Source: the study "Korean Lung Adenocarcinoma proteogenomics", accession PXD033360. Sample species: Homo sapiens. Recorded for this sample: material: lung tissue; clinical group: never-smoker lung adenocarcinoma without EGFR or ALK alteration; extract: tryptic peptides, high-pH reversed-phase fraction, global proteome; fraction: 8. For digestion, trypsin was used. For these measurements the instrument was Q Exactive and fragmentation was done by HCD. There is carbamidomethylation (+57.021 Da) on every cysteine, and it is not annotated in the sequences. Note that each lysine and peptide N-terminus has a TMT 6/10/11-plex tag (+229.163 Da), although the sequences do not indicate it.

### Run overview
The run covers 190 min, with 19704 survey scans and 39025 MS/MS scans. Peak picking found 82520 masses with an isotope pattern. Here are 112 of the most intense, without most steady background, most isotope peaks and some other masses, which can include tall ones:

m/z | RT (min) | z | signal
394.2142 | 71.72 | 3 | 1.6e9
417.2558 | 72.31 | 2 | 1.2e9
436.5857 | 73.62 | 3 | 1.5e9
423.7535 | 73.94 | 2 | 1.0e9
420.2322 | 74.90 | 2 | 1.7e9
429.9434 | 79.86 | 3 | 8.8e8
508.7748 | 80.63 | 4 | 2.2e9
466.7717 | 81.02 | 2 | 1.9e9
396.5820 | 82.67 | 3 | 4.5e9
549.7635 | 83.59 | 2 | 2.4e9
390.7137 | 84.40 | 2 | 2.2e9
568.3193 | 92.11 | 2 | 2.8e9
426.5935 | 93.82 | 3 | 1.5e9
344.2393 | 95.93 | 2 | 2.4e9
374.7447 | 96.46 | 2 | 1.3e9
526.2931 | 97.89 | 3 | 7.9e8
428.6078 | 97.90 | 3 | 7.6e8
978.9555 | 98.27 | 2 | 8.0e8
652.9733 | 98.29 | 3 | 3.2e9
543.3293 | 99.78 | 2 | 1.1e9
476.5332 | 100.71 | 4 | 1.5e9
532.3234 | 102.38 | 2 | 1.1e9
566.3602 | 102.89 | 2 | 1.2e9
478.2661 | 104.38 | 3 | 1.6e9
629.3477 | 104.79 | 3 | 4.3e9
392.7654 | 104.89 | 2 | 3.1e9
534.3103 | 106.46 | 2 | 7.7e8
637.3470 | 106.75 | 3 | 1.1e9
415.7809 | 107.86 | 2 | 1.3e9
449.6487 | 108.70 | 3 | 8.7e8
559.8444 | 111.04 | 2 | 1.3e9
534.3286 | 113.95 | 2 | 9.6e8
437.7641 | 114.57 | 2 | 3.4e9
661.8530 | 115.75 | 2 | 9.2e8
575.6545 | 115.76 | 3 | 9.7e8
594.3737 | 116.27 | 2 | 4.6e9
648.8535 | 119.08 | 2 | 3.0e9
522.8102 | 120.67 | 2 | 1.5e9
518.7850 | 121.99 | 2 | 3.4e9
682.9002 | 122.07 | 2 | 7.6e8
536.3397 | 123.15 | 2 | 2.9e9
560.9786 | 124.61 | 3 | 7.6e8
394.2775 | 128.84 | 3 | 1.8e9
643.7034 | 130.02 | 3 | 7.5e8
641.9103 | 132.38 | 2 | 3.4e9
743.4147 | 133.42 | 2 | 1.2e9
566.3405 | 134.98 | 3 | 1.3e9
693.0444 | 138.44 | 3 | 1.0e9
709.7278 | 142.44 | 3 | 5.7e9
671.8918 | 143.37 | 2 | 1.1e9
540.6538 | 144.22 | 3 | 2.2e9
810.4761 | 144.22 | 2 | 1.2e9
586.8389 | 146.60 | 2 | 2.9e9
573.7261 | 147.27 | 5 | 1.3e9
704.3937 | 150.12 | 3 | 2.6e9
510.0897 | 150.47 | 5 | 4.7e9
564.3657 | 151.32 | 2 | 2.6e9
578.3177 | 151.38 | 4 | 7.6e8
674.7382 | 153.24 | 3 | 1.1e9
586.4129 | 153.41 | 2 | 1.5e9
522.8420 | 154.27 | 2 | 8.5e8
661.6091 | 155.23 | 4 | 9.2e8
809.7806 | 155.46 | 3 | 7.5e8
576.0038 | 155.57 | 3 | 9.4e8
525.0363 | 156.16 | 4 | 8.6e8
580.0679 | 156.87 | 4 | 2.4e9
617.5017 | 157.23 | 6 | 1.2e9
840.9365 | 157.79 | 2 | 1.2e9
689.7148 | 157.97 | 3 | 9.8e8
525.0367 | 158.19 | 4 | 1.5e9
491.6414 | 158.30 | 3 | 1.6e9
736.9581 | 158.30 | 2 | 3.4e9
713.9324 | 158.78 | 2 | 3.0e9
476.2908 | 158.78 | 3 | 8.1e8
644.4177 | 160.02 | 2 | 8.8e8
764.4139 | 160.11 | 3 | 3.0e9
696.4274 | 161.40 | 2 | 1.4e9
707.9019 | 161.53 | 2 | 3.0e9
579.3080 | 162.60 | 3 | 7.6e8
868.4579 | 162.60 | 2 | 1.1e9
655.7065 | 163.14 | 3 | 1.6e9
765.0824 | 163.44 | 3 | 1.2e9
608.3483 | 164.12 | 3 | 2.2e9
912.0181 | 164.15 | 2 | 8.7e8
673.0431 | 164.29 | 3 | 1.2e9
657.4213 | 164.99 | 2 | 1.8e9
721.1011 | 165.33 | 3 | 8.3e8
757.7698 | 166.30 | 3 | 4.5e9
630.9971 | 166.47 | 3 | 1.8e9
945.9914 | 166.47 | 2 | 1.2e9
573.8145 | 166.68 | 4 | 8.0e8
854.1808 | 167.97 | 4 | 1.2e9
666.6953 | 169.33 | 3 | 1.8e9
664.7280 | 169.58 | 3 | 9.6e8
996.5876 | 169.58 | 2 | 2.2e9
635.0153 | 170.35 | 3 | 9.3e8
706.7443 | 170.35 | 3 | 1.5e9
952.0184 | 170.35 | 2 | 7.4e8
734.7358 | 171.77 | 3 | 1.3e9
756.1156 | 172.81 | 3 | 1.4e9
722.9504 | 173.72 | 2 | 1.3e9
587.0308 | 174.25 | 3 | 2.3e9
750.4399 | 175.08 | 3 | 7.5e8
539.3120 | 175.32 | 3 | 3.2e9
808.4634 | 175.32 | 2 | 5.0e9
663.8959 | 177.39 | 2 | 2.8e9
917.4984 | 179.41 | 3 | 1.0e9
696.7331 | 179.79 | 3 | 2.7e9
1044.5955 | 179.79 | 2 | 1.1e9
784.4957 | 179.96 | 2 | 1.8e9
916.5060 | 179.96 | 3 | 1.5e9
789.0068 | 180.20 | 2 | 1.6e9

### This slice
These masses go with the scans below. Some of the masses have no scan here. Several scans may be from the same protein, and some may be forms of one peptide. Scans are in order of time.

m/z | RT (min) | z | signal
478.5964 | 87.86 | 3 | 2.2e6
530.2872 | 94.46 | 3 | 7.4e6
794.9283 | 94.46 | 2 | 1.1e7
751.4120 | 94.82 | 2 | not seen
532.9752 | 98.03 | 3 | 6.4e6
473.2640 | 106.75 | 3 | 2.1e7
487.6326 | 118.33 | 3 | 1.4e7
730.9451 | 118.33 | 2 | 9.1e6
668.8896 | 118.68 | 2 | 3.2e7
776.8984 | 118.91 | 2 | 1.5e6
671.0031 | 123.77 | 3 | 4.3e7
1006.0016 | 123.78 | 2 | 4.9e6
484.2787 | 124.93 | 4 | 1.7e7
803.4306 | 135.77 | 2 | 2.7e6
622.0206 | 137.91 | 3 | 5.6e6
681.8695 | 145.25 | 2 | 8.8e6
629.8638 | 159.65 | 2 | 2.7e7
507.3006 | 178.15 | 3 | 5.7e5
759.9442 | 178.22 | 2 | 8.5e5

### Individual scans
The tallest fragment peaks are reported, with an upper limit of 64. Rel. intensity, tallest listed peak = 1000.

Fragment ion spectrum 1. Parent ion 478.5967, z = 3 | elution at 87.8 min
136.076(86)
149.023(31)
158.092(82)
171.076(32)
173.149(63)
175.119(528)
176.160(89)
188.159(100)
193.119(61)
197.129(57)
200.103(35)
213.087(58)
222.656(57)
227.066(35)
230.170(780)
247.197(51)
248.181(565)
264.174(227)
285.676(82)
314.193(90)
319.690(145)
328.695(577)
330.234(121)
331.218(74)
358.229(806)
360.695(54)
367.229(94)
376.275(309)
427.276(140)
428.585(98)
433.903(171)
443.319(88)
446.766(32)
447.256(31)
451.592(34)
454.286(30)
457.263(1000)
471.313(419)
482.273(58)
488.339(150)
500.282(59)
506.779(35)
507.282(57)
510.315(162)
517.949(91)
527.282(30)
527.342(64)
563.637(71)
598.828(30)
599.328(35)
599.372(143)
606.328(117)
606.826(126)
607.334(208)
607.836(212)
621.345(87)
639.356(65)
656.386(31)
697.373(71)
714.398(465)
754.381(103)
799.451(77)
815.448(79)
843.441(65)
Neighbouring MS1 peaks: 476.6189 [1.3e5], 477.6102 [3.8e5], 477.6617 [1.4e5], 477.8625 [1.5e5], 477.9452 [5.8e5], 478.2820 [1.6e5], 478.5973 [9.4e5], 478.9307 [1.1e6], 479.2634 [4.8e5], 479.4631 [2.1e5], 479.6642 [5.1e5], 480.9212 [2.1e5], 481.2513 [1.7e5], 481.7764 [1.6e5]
Potential peptides:
- QLQDEM[+15.9949]LRR, probability 99%
What each peak is: 158.09 is y1-NH3; 175.12 is y1; 222.66 is y3^2; 230.17 is intact tag; 314.19 is y2-NH3; 328.70 is y5-CH4SO^2; 330.23 is a1; 331.22 is y2; 358.23 is b1; 360.70 is y5^2; 427.28 is y3-NH3; 443.32 is a2; 454.29 is b2-NH3; 457.26 is prec-CH4SO^3; 471.31 is b2; 527.34 is y4-CH4SO; 599.37 is b3; 656.39 is y5-CH4SO; 697.37 is b4-NH3; 714.40 is b4; 815.45 is a5; 843.44 is b5

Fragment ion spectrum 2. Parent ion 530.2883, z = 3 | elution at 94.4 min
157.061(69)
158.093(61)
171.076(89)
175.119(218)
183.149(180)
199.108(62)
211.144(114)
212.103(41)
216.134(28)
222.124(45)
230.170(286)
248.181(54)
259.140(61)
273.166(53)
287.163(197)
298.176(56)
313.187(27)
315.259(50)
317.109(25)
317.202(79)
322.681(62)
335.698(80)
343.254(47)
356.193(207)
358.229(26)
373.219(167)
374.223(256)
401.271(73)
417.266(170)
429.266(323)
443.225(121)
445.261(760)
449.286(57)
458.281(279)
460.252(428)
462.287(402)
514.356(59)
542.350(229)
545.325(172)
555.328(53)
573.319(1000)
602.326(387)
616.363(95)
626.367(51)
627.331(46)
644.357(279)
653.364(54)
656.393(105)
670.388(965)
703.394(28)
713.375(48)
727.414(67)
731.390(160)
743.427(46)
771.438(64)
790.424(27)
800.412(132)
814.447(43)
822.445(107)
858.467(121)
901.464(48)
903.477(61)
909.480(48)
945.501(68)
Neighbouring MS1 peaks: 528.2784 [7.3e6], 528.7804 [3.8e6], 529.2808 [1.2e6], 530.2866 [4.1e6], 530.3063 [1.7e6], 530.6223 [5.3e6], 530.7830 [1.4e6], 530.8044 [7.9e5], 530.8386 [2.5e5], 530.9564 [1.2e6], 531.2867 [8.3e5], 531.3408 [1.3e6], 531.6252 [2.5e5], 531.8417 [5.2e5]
Potential peptides:
- SGAQASSTPLSPTR, probability 99%
What each peak is: 158.09 is y1-NH3; 175.12 is y1; 183.15 is int. PL-CO; 199.11 is int. TP; 211.14 is int. PL; 230.17 is intact tag; 259.14 is y2-NH3; 298.18 is int. PLS; 317.20 is b1; 335.70 is y6^2; 356.19 is y3-NH3; 373.22 is y3; 374.22 is b2; 417.27 is a3; 443.23 is y4-NH3; 445.26 is b3; 460.25 is y4; 545.33 is a4; 555.33 is y5-H2O; 573.32 is b4; 616.36 is a5; 627.33 is b5-NH3; 644.36 is b5; 653.36 is y6-NH3; 670.39 is y6; 703.39 is a6; 713.38 is b6-H2O; 731.39 is b6; 771.44 is y7; 800.41 is b7-H2O; 858.47 is y8; 901.46 is b8-H2O; 945.50 is y9

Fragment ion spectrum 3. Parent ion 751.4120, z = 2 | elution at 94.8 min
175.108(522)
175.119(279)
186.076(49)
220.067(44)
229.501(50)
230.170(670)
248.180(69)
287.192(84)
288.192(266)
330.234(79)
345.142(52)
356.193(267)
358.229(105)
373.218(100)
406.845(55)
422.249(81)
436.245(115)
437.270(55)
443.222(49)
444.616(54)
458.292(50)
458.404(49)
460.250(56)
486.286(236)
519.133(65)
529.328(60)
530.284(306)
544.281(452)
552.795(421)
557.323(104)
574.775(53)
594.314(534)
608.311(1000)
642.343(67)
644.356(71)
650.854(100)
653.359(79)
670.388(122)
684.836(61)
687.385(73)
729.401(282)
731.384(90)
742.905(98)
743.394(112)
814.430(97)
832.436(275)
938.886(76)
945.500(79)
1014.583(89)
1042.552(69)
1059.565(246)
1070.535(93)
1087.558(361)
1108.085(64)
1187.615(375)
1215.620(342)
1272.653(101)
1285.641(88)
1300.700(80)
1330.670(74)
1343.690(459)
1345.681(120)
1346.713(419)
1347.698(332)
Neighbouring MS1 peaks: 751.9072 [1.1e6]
Relative to scan 2, the neutral mass is about 87.03 Da lighter. Shared peaks include scan 2's y1, y3, y4, y6 and y9. Moved by the same mass: scan 2's b2 to 287.19 (b1 here), b3 to 358.23 (b2 here), b4 to 486.29 (b3 here), b5 to 557.32 (b4 here), b6 to 644.36 (b5 here).
Potential peptides:
- GAQASSTPLSPTR, probability 99%
What each peak is: 175.12 is y1; 230.17 is intact tag; 287.19 is b1; 330.23 is a2; 356.19 is y3-NH3; 358.23 is b2; 373.22 is y3; 443.22 is y4-NH3; 458.29 is a3; 460.25 is y4; 486.29 is b3; 529.33 is a4; 557.32 is b4; 644.36 is b5; 653.36 is y6-NH3; 670.39 is y6; 731.38 is b6; 742.91 is prec-NH3^2; 814.43 is b7-H2O; 832.44 is b7; 945.50 is y9; 1215.62 is y12

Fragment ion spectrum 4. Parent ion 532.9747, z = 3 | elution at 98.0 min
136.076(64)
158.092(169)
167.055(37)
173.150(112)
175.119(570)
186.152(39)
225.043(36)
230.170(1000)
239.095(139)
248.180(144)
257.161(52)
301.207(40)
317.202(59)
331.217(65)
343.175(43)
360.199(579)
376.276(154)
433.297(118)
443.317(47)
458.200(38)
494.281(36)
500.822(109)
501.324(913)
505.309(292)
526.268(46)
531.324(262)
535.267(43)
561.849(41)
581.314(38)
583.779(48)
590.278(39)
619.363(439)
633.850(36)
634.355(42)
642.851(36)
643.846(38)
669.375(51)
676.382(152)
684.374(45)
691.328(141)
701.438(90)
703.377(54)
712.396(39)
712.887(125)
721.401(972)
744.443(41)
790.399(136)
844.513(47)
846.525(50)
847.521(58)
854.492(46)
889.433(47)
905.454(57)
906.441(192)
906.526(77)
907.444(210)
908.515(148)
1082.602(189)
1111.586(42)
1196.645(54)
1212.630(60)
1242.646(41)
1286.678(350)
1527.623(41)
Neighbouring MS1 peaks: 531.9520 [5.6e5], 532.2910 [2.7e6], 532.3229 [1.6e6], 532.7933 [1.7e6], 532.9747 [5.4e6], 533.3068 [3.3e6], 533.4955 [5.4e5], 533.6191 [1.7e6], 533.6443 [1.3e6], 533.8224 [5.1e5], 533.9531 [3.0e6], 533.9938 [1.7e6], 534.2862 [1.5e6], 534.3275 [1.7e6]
Potential peptides:
- TYSAKLDNAR, probability 99%
What each peak is: 136.08 is imm Y; 158.09 is y1-NH3; 175.12 is y1; 230.17 is intact tag; 331.22 is b1; 343.18 is y3-NH3; 360.20 is y3; 458.20 is y4-NH3; 494.28 is b2; 505.31 is b5^2; 561.85 is b6^2; 581.31 is b3; 619.36 is b7^2; 633.85 is y9^2; 634.36 is y9^2 M+1; 676.38 is b8^2

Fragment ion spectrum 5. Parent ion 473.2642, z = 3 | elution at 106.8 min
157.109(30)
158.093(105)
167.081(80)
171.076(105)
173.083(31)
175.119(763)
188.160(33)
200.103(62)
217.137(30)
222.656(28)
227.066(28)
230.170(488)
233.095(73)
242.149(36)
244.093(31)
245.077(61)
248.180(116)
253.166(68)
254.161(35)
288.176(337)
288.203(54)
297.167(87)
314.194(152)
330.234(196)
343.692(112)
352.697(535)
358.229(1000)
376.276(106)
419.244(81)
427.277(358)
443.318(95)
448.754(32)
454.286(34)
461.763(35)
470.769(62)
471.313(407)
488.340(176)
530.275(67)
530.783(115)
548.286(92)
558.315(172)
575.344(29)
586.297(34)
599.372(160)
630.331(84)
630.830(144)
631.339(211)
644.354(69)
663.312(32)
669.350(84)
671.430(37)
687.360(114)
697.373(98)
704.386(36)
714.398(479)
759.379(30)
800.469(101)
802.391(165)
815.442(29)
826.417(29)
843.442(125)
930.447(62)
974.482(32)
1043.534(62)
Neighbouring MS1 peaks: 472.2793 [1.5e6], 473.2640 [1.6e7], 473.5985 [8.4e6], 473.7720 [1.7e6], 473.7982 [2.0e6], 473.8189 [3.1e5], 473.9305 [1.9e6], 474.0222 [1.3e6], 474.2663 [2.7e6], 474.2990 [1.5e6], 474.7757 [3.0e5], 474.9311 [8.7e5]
Against scan 1, this peptide measures about 16.00 Da lighter. The peaks in common include scan 1's b1, b2, b3, b4, b5, y1 and y3^2. Moved by the same mass, divided by the ion's charge: scan 1's y5^2 to 352.70.
Potential peptides:
- QLQDEMLRR, probability 99%
What each peak is: 157.11 is y1-H2O; 158.09 is y1-NH3; 175.12 is y1; 222.66 is y3^2; 227.07 is int. DE-H2O; 230.17 is intact tag; 242.15 is int. LQ; 244.09 is int. QD; 245.08 is int. DE; 288.18 is y4^2; 314.19 is y2-NH3; 330.23 is a1; 343.69 is y5-H2O^2; 352.70 is y5^2; 358.23 is b1; 427.28 is y3-NH3; 443.32 is a2; 454.29 is b2-NH3; 471.31 is b2; 530.28 is int. EMLR; 530.78 is y8^2; 558.32 is y4-NH3; 575.34 is y4; 599.37 is b3; 687.36 is y5-NH3; 697.37 is b4-NH3; 704.39 is y5; 714.40 is b4; 802.39 is y6-NH3; 815.44 is a5; 826.42 is b5-NH3; 843.44 is b5; 930.45 is y7-NH3; 974.48 is b6; 1043.53 is y8-NH3

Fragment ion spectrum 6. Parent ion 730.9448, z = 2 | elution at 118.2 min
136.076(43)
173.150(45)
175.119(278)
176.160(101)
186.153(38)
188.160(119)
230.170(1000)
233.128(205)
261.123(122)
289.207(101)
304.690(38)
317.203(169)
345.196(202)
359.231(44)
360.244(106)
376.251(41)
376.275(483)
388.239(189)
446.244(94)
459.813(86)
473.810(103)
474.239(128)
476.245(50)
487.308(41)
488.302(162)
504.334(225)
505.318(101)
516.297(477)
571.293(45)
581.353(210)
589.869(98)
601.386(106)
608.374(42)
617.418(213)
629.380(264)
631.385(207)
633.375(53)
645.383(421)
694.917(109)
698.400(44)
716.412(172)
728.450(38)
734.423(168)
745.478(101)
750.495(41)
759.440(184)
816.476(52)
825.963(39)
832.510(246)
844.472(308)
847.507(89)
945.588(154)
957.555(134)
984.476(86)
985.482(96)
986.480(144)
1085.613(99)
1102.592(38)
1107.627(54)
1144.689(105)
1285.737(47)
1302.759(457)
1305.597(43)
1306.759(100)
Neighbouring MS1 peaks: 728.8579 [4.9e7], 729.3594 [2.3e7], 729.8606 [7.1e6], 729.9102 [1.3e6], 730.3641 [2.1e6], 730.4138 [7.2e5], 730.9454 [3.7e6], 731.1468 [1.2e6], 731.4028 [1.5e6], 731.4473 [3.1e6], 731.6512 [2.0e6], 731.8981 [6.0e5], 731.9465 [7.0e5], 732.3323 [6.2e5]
Potential peptides:
- SAQLSQLQK, probability 99%
What each peak is: 230.17 is intact tag; 289.21 is a1; 317.20 is b1; 360.24 is a2; 376.28 is y1; 388.24 is b2; 487.31 is y2-NH3; 488.30 is a3; 504.33 is y2; 516.30 is b3; 601.39 is a4; 617.42 is y3; 629.38 is b4; 698.40 is b5-H2O; 716.41 is b5; 728.45 is y4-NH3; 745.48 is y4; 816.48 is a6; 832.51 is y5; 844.47 is b6; 945.59 is y6; 957.56 is b7; 1085.61 is b8; 1144.69 is y8

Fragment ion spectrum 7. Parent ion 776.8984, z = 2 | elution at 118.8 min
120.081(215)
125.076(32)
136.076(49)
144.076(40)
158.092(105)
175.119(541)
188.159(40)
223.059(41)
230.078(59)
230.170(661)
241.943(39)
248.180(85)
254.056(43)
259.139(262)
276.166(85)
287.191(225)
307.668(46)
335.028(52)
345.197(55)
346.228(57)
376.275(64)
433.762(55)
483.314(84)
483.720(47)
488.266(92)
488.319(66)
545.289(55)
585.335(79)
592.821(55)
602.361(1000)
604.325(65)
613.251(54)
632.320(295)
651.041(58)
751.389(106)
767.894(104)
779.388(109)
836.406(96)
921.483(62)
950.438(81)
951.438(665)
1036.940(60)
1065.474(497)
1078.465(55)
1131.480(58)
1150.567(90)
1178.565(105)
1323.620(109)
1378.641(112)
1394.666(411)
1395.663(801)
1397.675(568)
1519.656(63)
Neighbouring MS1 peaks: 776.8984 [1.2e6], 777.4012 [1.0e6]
Potential peptides:
- GSGGGSFGDNLVTR, probability 99%
What each peak is: 120.08 is imm F; 158.09 is y1-NH3; 175.12 is y1; 230.08 is int. DN; 230.17 is intact tag; 259.14 is y2-NH3; 276.17 is y2; 287.19 is b1; 346.23 is a2; 488.27 is b4; 488.32 is y4; 545.29 is b5; 585.34 is y5-NH3; 602.36 is y5; 604.33 is a6; 632.32 is b6; 751.39 is a7; 767.89 is prec-H2O^2; 779.39 is b7; 836.41 is b8; 921.48 is y8; 951.44 is b9; 1065.47 is b10; 1150.57 is a11; 1178.57 is b11

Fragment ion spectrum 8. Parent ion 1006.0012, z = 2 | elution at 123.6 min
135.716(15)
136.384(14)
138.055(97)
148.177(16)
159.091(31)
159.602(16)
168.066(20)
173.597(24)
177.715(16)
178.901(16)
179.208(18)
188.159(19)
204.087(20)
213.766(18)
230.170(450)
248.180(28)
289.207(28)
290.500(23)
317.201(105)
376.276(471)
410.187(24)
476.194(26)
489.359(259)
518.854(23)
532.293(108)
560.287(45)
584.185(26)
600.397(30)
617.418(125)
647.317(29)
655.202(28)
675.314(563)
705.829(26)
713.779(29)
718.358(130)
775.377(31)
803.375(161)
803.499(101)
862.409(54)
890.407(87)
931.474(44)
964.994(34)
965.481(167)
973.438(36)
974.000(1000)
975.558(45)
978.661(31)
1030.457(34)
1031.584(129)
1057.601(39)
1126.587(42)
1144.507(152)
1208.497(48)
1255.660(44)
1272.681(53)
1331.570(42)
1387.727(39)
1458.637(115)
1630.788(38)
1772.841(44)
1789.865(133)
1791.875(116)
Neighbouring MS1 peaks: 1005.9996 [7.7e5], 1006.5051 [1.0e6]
Potential peptides:
- SNEDQSM[+15.9949]GNWQIK, probability 99%
What each peak is: 159.09 is imm W; 230.17 is intact tag; 289.21 is a1; 317.20 is b1; 376.28 is y1; 489.36 is y2; 532.29 is a3; 560.29 is b3; 600.40 is y3-NH3; 617.42 is y3; 647.32 is a4; 675.31 is b4; 775.38 is a5; 803.38 is b5; 803.50 is y4; 862.41 is a6; 890.41 is b6; 973.44 is b7-CH4SO; 974.00 is prec-CH4SO^2; 1030.46 is b8-CH4SO; 1057.60 is y7-CH4SO; 1144.51 is b9-CH4SO; 1208.50 is b9; 1272.68 is y9-CH4SO; 1458.64 is b11-CH4SO

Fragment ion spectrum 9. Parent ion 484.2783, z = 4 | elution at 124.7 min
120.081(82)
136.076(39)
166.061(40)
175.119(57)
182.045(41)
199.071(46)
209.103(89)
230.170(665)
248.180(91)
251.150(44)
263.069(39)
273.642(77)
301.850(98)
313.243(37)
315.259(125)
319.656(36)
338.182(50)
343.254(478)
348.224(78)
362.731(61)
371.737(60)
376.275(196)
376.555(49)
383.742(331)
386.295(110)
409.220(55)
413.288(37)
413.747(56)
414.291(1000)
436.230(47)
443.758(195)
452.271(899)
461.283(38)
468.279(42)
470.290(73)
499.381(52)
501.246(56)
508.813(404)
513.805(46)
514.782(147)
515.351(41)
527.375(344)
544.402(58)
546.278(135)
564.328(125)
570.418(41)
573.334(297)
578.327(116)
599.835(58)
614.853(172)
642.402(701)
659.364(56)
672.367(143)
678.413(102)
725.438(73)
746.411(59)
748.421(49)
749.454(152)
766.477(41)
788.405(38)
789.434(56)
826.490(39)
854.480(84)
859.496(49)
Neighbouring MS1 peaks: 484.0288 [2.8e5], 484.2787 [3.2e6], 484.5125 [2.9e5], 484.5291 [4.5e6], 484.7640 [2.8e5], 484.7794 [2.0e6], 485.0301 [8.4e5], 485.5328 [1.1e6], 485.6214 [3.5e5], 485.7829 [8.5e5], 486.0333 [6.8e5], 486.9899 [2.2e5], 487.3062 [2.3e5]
Potential peptides:
- LALDM[+15.9949]EIHAYRK, probability 99%
What each peak is: 136.08 is imm Y; 209.10 is int. HA; 230.17 is intact tag; 251.15 is int. IH; 263.07 is int. DM[+15.9949]; 301.85 is y5^3; 315.26 is a1; 343.25 is b1; 348.22 is y3^2; 376.28 is y1; 383.74 is y4^2; 386.30 is a2; 414.29 is b2; 443.76 is y5-NH3^2; 452.27 is y5^2; 468.28 is prec-CH4SO^4; 499.38 is a3; 508.81 is y6^2; 515.35 is y2-NH3; 527.38 is b3; 564.33 is y7-H2O^2; 573.33 is y7^2; 642.40 is b4; 678.41 is y3-NH3; 725.44 is b5-CH4SO; 749.45 is y4-NH3; 766.48 is y4; 789.43 is b5; 854.48 is b6-CH4SO

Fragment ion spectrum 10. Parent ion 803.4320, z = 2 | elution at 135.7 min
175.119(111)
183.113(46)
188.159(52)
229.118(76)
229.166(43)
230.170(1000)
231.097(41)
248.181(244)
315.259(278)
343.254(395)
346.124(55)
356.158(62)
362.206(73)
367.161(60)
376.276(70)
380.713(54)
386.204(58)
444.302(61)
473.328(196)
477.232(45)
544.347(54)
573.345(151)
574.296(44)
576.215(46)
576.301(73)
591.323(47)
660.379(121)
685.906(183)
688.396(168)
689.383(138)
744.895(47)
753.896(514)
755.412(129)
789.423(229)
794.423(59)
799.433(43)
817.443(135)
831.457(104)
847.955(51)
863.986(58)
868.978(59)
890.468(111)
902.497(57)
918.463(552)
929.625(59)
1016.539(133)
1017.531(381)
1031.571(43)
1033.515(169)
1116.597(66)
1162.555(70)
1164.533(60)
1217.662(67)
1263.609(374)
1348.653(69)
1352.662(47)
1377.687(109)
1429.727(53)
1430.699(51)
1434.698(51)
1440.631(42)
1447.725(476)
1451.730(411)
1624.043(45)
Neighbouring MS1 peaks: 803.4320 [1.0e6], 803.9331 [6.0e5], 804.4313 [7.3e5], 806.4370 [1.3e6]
Potential peptides:
- ITESEEVVSREV, probability 99%
What each peak is: 229.12 is y2-H2O; 230.17 is intact tag; 315.26 is a1; 343.25 is b1; 346.12 is int. ESE; 386.20 is y3-NH3; 444.30 is b2; 573.35 is b3; 660.38 is b4; 688.40 is y6; 744.90 is b11^2; 789.42 is b5; 794.42 is prec-H2O^2; 799.43 is y7-H2O; 817.44 is y7; 890.47 is a6; 918.46 is b6; 1017.53 is b7; 1033.52 is y9; 1116.60 is b8; 1162.56 is y10; 1263.61 is y11

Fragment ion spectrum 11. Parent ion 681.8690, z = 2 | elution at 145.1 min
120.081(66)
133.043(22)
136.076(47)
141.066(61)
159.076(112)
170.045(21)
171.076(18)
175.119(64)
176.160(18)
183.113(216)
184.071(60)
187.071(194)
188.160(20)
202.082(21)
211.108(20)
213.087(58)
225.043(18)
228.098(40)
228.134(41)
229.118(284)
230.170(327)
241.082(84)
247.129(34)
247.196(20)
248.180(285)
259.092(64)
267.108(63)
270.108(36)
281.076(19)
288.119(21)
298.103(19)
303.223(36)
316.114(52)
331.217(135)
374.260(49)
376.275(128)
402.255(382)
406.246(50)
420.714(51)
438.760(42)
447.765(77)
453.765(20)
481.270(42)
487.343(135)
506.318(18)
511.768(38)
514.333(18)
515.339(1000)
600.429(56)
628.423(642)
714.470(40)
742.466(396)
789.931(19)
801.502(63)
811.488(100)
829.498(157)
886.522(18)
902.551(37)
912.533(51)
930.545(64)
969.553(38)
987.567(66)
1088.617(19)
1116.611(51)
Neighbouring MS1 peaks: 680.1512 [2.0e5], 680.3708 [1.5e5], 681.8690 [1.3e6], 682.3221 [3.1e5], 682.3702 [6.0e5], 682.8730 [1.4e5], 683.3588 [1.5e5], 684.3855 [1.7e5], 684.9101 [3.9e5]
Potential peptides:
- TALINSTGEEV, probability 99%
What each peak is: 141.07 is int. TG-H2O; 159.08 is int. TG; 184.07 is int. NS-H2O; 187.07 is int. GE; 202.08 is int. NS; 228.13 is int. IN; 229.12 is y2-H2O; 230.17 is intact tag; 241.08 is int. EE-H2O; 247.13 is y2; 259.09 is int. EE; 270.11 is int. TGE-H2O; 288.12 is int. TGE; 298.10 is int. GEE-H2O; 303.22 is a1; 316.11 is int. GEE; 331.22 is b1; 374.26 is a2; 402.26 is b2; 487.34 is a3; 515.34 is b3; 600.43 is a4; 628.42 is b4; 714.47 is a5; 742.47 is b5; 801.50 is a6; 811.49 is b6-H2O; 829.50 is b6; 902.55 is a7; 912.53 is b7-H2O; 930.55 is b7; 969.55 is b8-H2O; 987.57 is b8; 1088.62 is a9; 1116.61 is b9

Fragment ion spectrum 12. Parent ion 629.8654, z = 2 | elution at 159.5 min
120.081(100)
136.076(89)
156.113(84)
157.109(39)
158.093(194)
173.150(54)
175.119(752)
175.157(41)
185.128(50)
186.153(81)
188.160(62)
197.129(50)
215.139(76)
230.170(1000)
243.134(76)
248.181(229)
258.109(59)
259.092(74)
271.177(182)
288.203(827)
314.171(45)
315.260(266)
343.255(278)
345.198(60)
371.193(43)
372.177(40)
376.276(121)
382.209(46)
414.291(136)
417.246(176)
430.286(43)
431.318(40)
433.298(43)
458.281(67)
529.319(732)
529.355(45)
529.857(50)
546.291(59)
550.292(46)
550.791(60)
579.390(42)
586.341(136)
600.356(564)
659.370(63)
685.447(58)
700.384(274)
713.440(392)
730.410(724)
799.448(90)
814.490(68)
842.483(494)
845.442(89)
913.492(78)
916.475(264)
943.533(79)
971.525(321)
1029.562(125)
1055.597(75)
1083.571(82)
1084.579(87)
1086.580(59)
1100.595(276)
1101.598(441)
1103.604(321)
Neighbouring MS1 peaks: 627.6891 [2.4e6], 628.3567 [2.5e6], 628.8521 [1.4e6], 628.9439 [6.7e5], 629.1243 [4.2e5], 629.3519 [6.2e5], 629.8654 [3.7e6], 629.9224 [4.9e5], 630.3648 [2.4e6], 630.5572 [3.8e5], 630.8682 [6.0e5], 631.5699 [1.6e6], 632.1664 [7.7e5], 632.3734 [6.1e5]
Potential peptides:
- LADALQ[+0.9840]ELR, probability 99%
What each peak is: 157.11 is y1-H2O; 158.09 is y1-NH3; 175.12 is y1; 185.13 is int. AL; 215.14 is int. LQ[+0.9840]-CO; 230.17 is intact tag; 243.13 is int. LQ[+0.9840]; 258.11 is int. ADA; 259.09 is int. Q[+0.9840]E; 271.18 is y2-NH3; 288.20 is y2; 314.17 is int. ALQ[+0.9840]; 315.26 is a1; 343.26 is b1; 371.19 is int. ADAL; 372.18 is int. LQ[+0.9840]E; 414.29 is b2; 417.25 is y3; 529.32 is b3; 546.29 is y4; 600.36 is b4; 659.37 is y5; 685.45 is a5; 713.44 is b5; 730.41 is y6; 814.49 is a6; 842.48 is b6; 845.44 is y7; 916.48 is y8; 943.53 is a7; 971.53 is b7

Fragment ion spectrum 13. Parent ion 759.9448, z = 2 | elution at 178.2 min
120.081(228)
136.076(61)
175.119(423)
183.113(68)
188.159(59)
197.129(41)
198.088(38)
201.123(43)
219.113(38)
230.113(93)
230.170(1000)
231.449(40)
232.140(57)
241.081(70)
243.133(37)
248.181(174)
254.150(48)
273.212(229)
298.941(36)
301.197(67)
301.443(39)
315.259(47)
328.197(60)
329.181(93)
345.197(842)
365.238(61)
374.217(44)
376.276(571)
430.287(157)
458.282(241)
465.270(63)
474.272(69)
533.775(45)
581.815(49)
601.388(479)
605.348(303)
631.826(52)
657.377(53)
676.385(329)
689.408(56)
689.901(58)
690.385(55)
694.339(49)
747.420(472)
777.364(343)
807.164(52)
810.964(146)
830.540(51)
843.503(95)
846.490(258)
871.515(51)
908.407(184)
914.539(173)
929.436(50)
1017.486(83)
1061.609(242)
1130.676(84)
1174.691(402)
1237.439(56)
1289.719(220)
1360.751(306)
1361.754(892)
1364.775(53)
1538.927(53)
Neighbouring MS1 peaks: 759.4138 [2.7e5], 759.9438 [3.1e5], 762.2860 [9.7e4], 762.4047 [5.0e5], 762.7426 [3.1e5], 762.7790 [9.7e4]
Potential peptides:
- DIFAAVTQVLGR, probability 99%
What each peak is: 120.08 is imm F; 175.12 is y1; 230.17 is intact tag; 232.14 is y2; 328.20 is y3-NH3; 329.18 is int. VTQ; 345.20 is b1; 430.29 is a2; 458.28 is b2; 605.35 is b3; 676.39 is b4; 747.42 is b5; 843.50 is y8; 846.49 is b6; 914.54 is y9; 1061.61 is y10; 1174.69 is y11

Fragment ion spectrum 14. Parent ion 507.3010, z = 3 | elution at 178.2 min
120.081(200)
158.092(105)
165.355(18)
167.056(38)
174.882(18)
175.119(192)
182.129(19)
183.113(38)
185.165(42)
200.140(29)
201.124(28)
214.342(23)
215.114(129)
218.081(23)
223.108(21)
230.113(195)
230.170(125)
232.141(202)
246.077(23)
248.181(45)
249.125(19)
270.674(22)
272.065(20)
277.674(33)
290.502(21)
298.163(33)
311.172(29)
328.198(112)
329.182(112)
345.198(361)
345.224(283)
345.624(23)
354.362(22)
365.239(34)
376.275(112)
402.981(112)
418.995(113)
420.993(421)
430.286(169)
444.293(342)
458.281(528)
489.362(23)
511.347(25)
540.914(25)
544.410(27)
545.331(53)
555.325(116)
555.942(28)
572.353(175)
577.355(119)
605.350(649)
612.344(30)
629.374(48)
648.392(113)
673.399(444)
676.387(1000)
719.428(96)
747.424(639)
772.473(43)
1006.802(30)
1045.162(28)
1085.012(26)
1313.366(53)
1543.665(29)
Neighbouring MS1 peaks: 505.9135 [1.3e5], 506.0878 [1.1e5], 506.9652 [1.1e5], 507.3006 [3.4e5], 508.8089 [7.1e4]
Potential peptides:
- DIFAAVTQVLGR picked at isotope +1, probability 99%
What each peak is: 120.08 is imm F; 158.09 is y1-NH3; 175.12 is y1; 183.11 is int. VT-H2O; 201.12 is int. VT; 215.11 is y2-NH3; 230.11 is int. TQ; 230.17 is intact tag; 232.14 is y2; 311.17 is int. VTQ-H2O; 328.20 is y3-NH3; 329.18 is int. VTQ; 345.20 is b1; 345.22 is y3; 430.29 is a2; 444.29 is y4; 458.28 is b2; 555.33 is y5-NH3; 572.35 is y5; 577.36 is a3; 605.35 is b3; 648.39 is a4; 673.40 is y6; 676.39 is b4; 719.43 is a5; 747.42 is b5; 772.47 is y7

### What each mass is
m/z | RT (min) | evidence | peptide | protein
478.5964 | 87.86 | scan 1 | QLQDEM[+15.9949]LRR | LMNA
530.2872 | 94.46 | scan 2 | SGAQASSTPLSPTR | LMNA
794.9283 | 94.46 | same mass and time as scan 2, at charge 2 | SGAQASSTPLSPTR | LMNA
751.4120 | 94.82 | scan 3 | GAQASSTPLSPTR | LMNA
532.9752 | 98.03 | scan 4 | TYSAKLDNAR | LMNA
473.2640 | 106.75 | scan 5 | QLQDEMLRR | LMNA
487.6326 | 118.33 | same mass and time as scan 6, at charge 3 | SAQLSQLQK | LMNA
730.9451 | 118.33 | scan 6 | SAQLSQLQK | LMNA
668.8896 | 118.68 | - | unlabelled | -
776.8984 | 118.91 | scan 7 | GSGGGSFGDNLVTR | LMNA
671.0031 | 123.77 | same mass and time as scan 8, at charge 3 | SNEDQSM[+15.9949]GNWQIK | LMNA
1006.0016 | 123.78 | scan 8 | SNEDQSM[+15.9949]GNWQIK | LMNA
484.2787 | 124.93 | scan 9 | LALDM[+15.9949]EIHAYRK | LMNA
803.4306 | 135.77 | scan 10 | ITESEEVVSREV | LMNA
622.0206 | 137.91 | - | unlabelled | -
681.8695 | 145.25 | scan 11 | TALINSTGEEV | LMNA
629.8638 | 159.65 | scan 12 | LADALQ[+0.9840]ELR | LMNA
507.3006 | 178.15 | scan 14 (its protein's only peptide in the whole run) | DIFAAVTQVLGR picked at isotope +1 | ENTPD8 (rests on one peptide)
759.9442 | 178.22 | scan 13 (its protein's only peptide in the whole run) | DIFAAVTQVLGR | ENTPD8 (rests on one peptide)

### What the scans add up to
- Scans 1, 2, 3, 4, 5, 6, 7, 8, 9, 10, 11 and 12: 11 peptides of Prelamin-A/C (LMNA, P02545). These scans cover residues 12-25, 63-74, 182-190, 241-249, 266-275, 303-311, 367-378, 458-470, 528-538 and 631-644 of its 664 residues.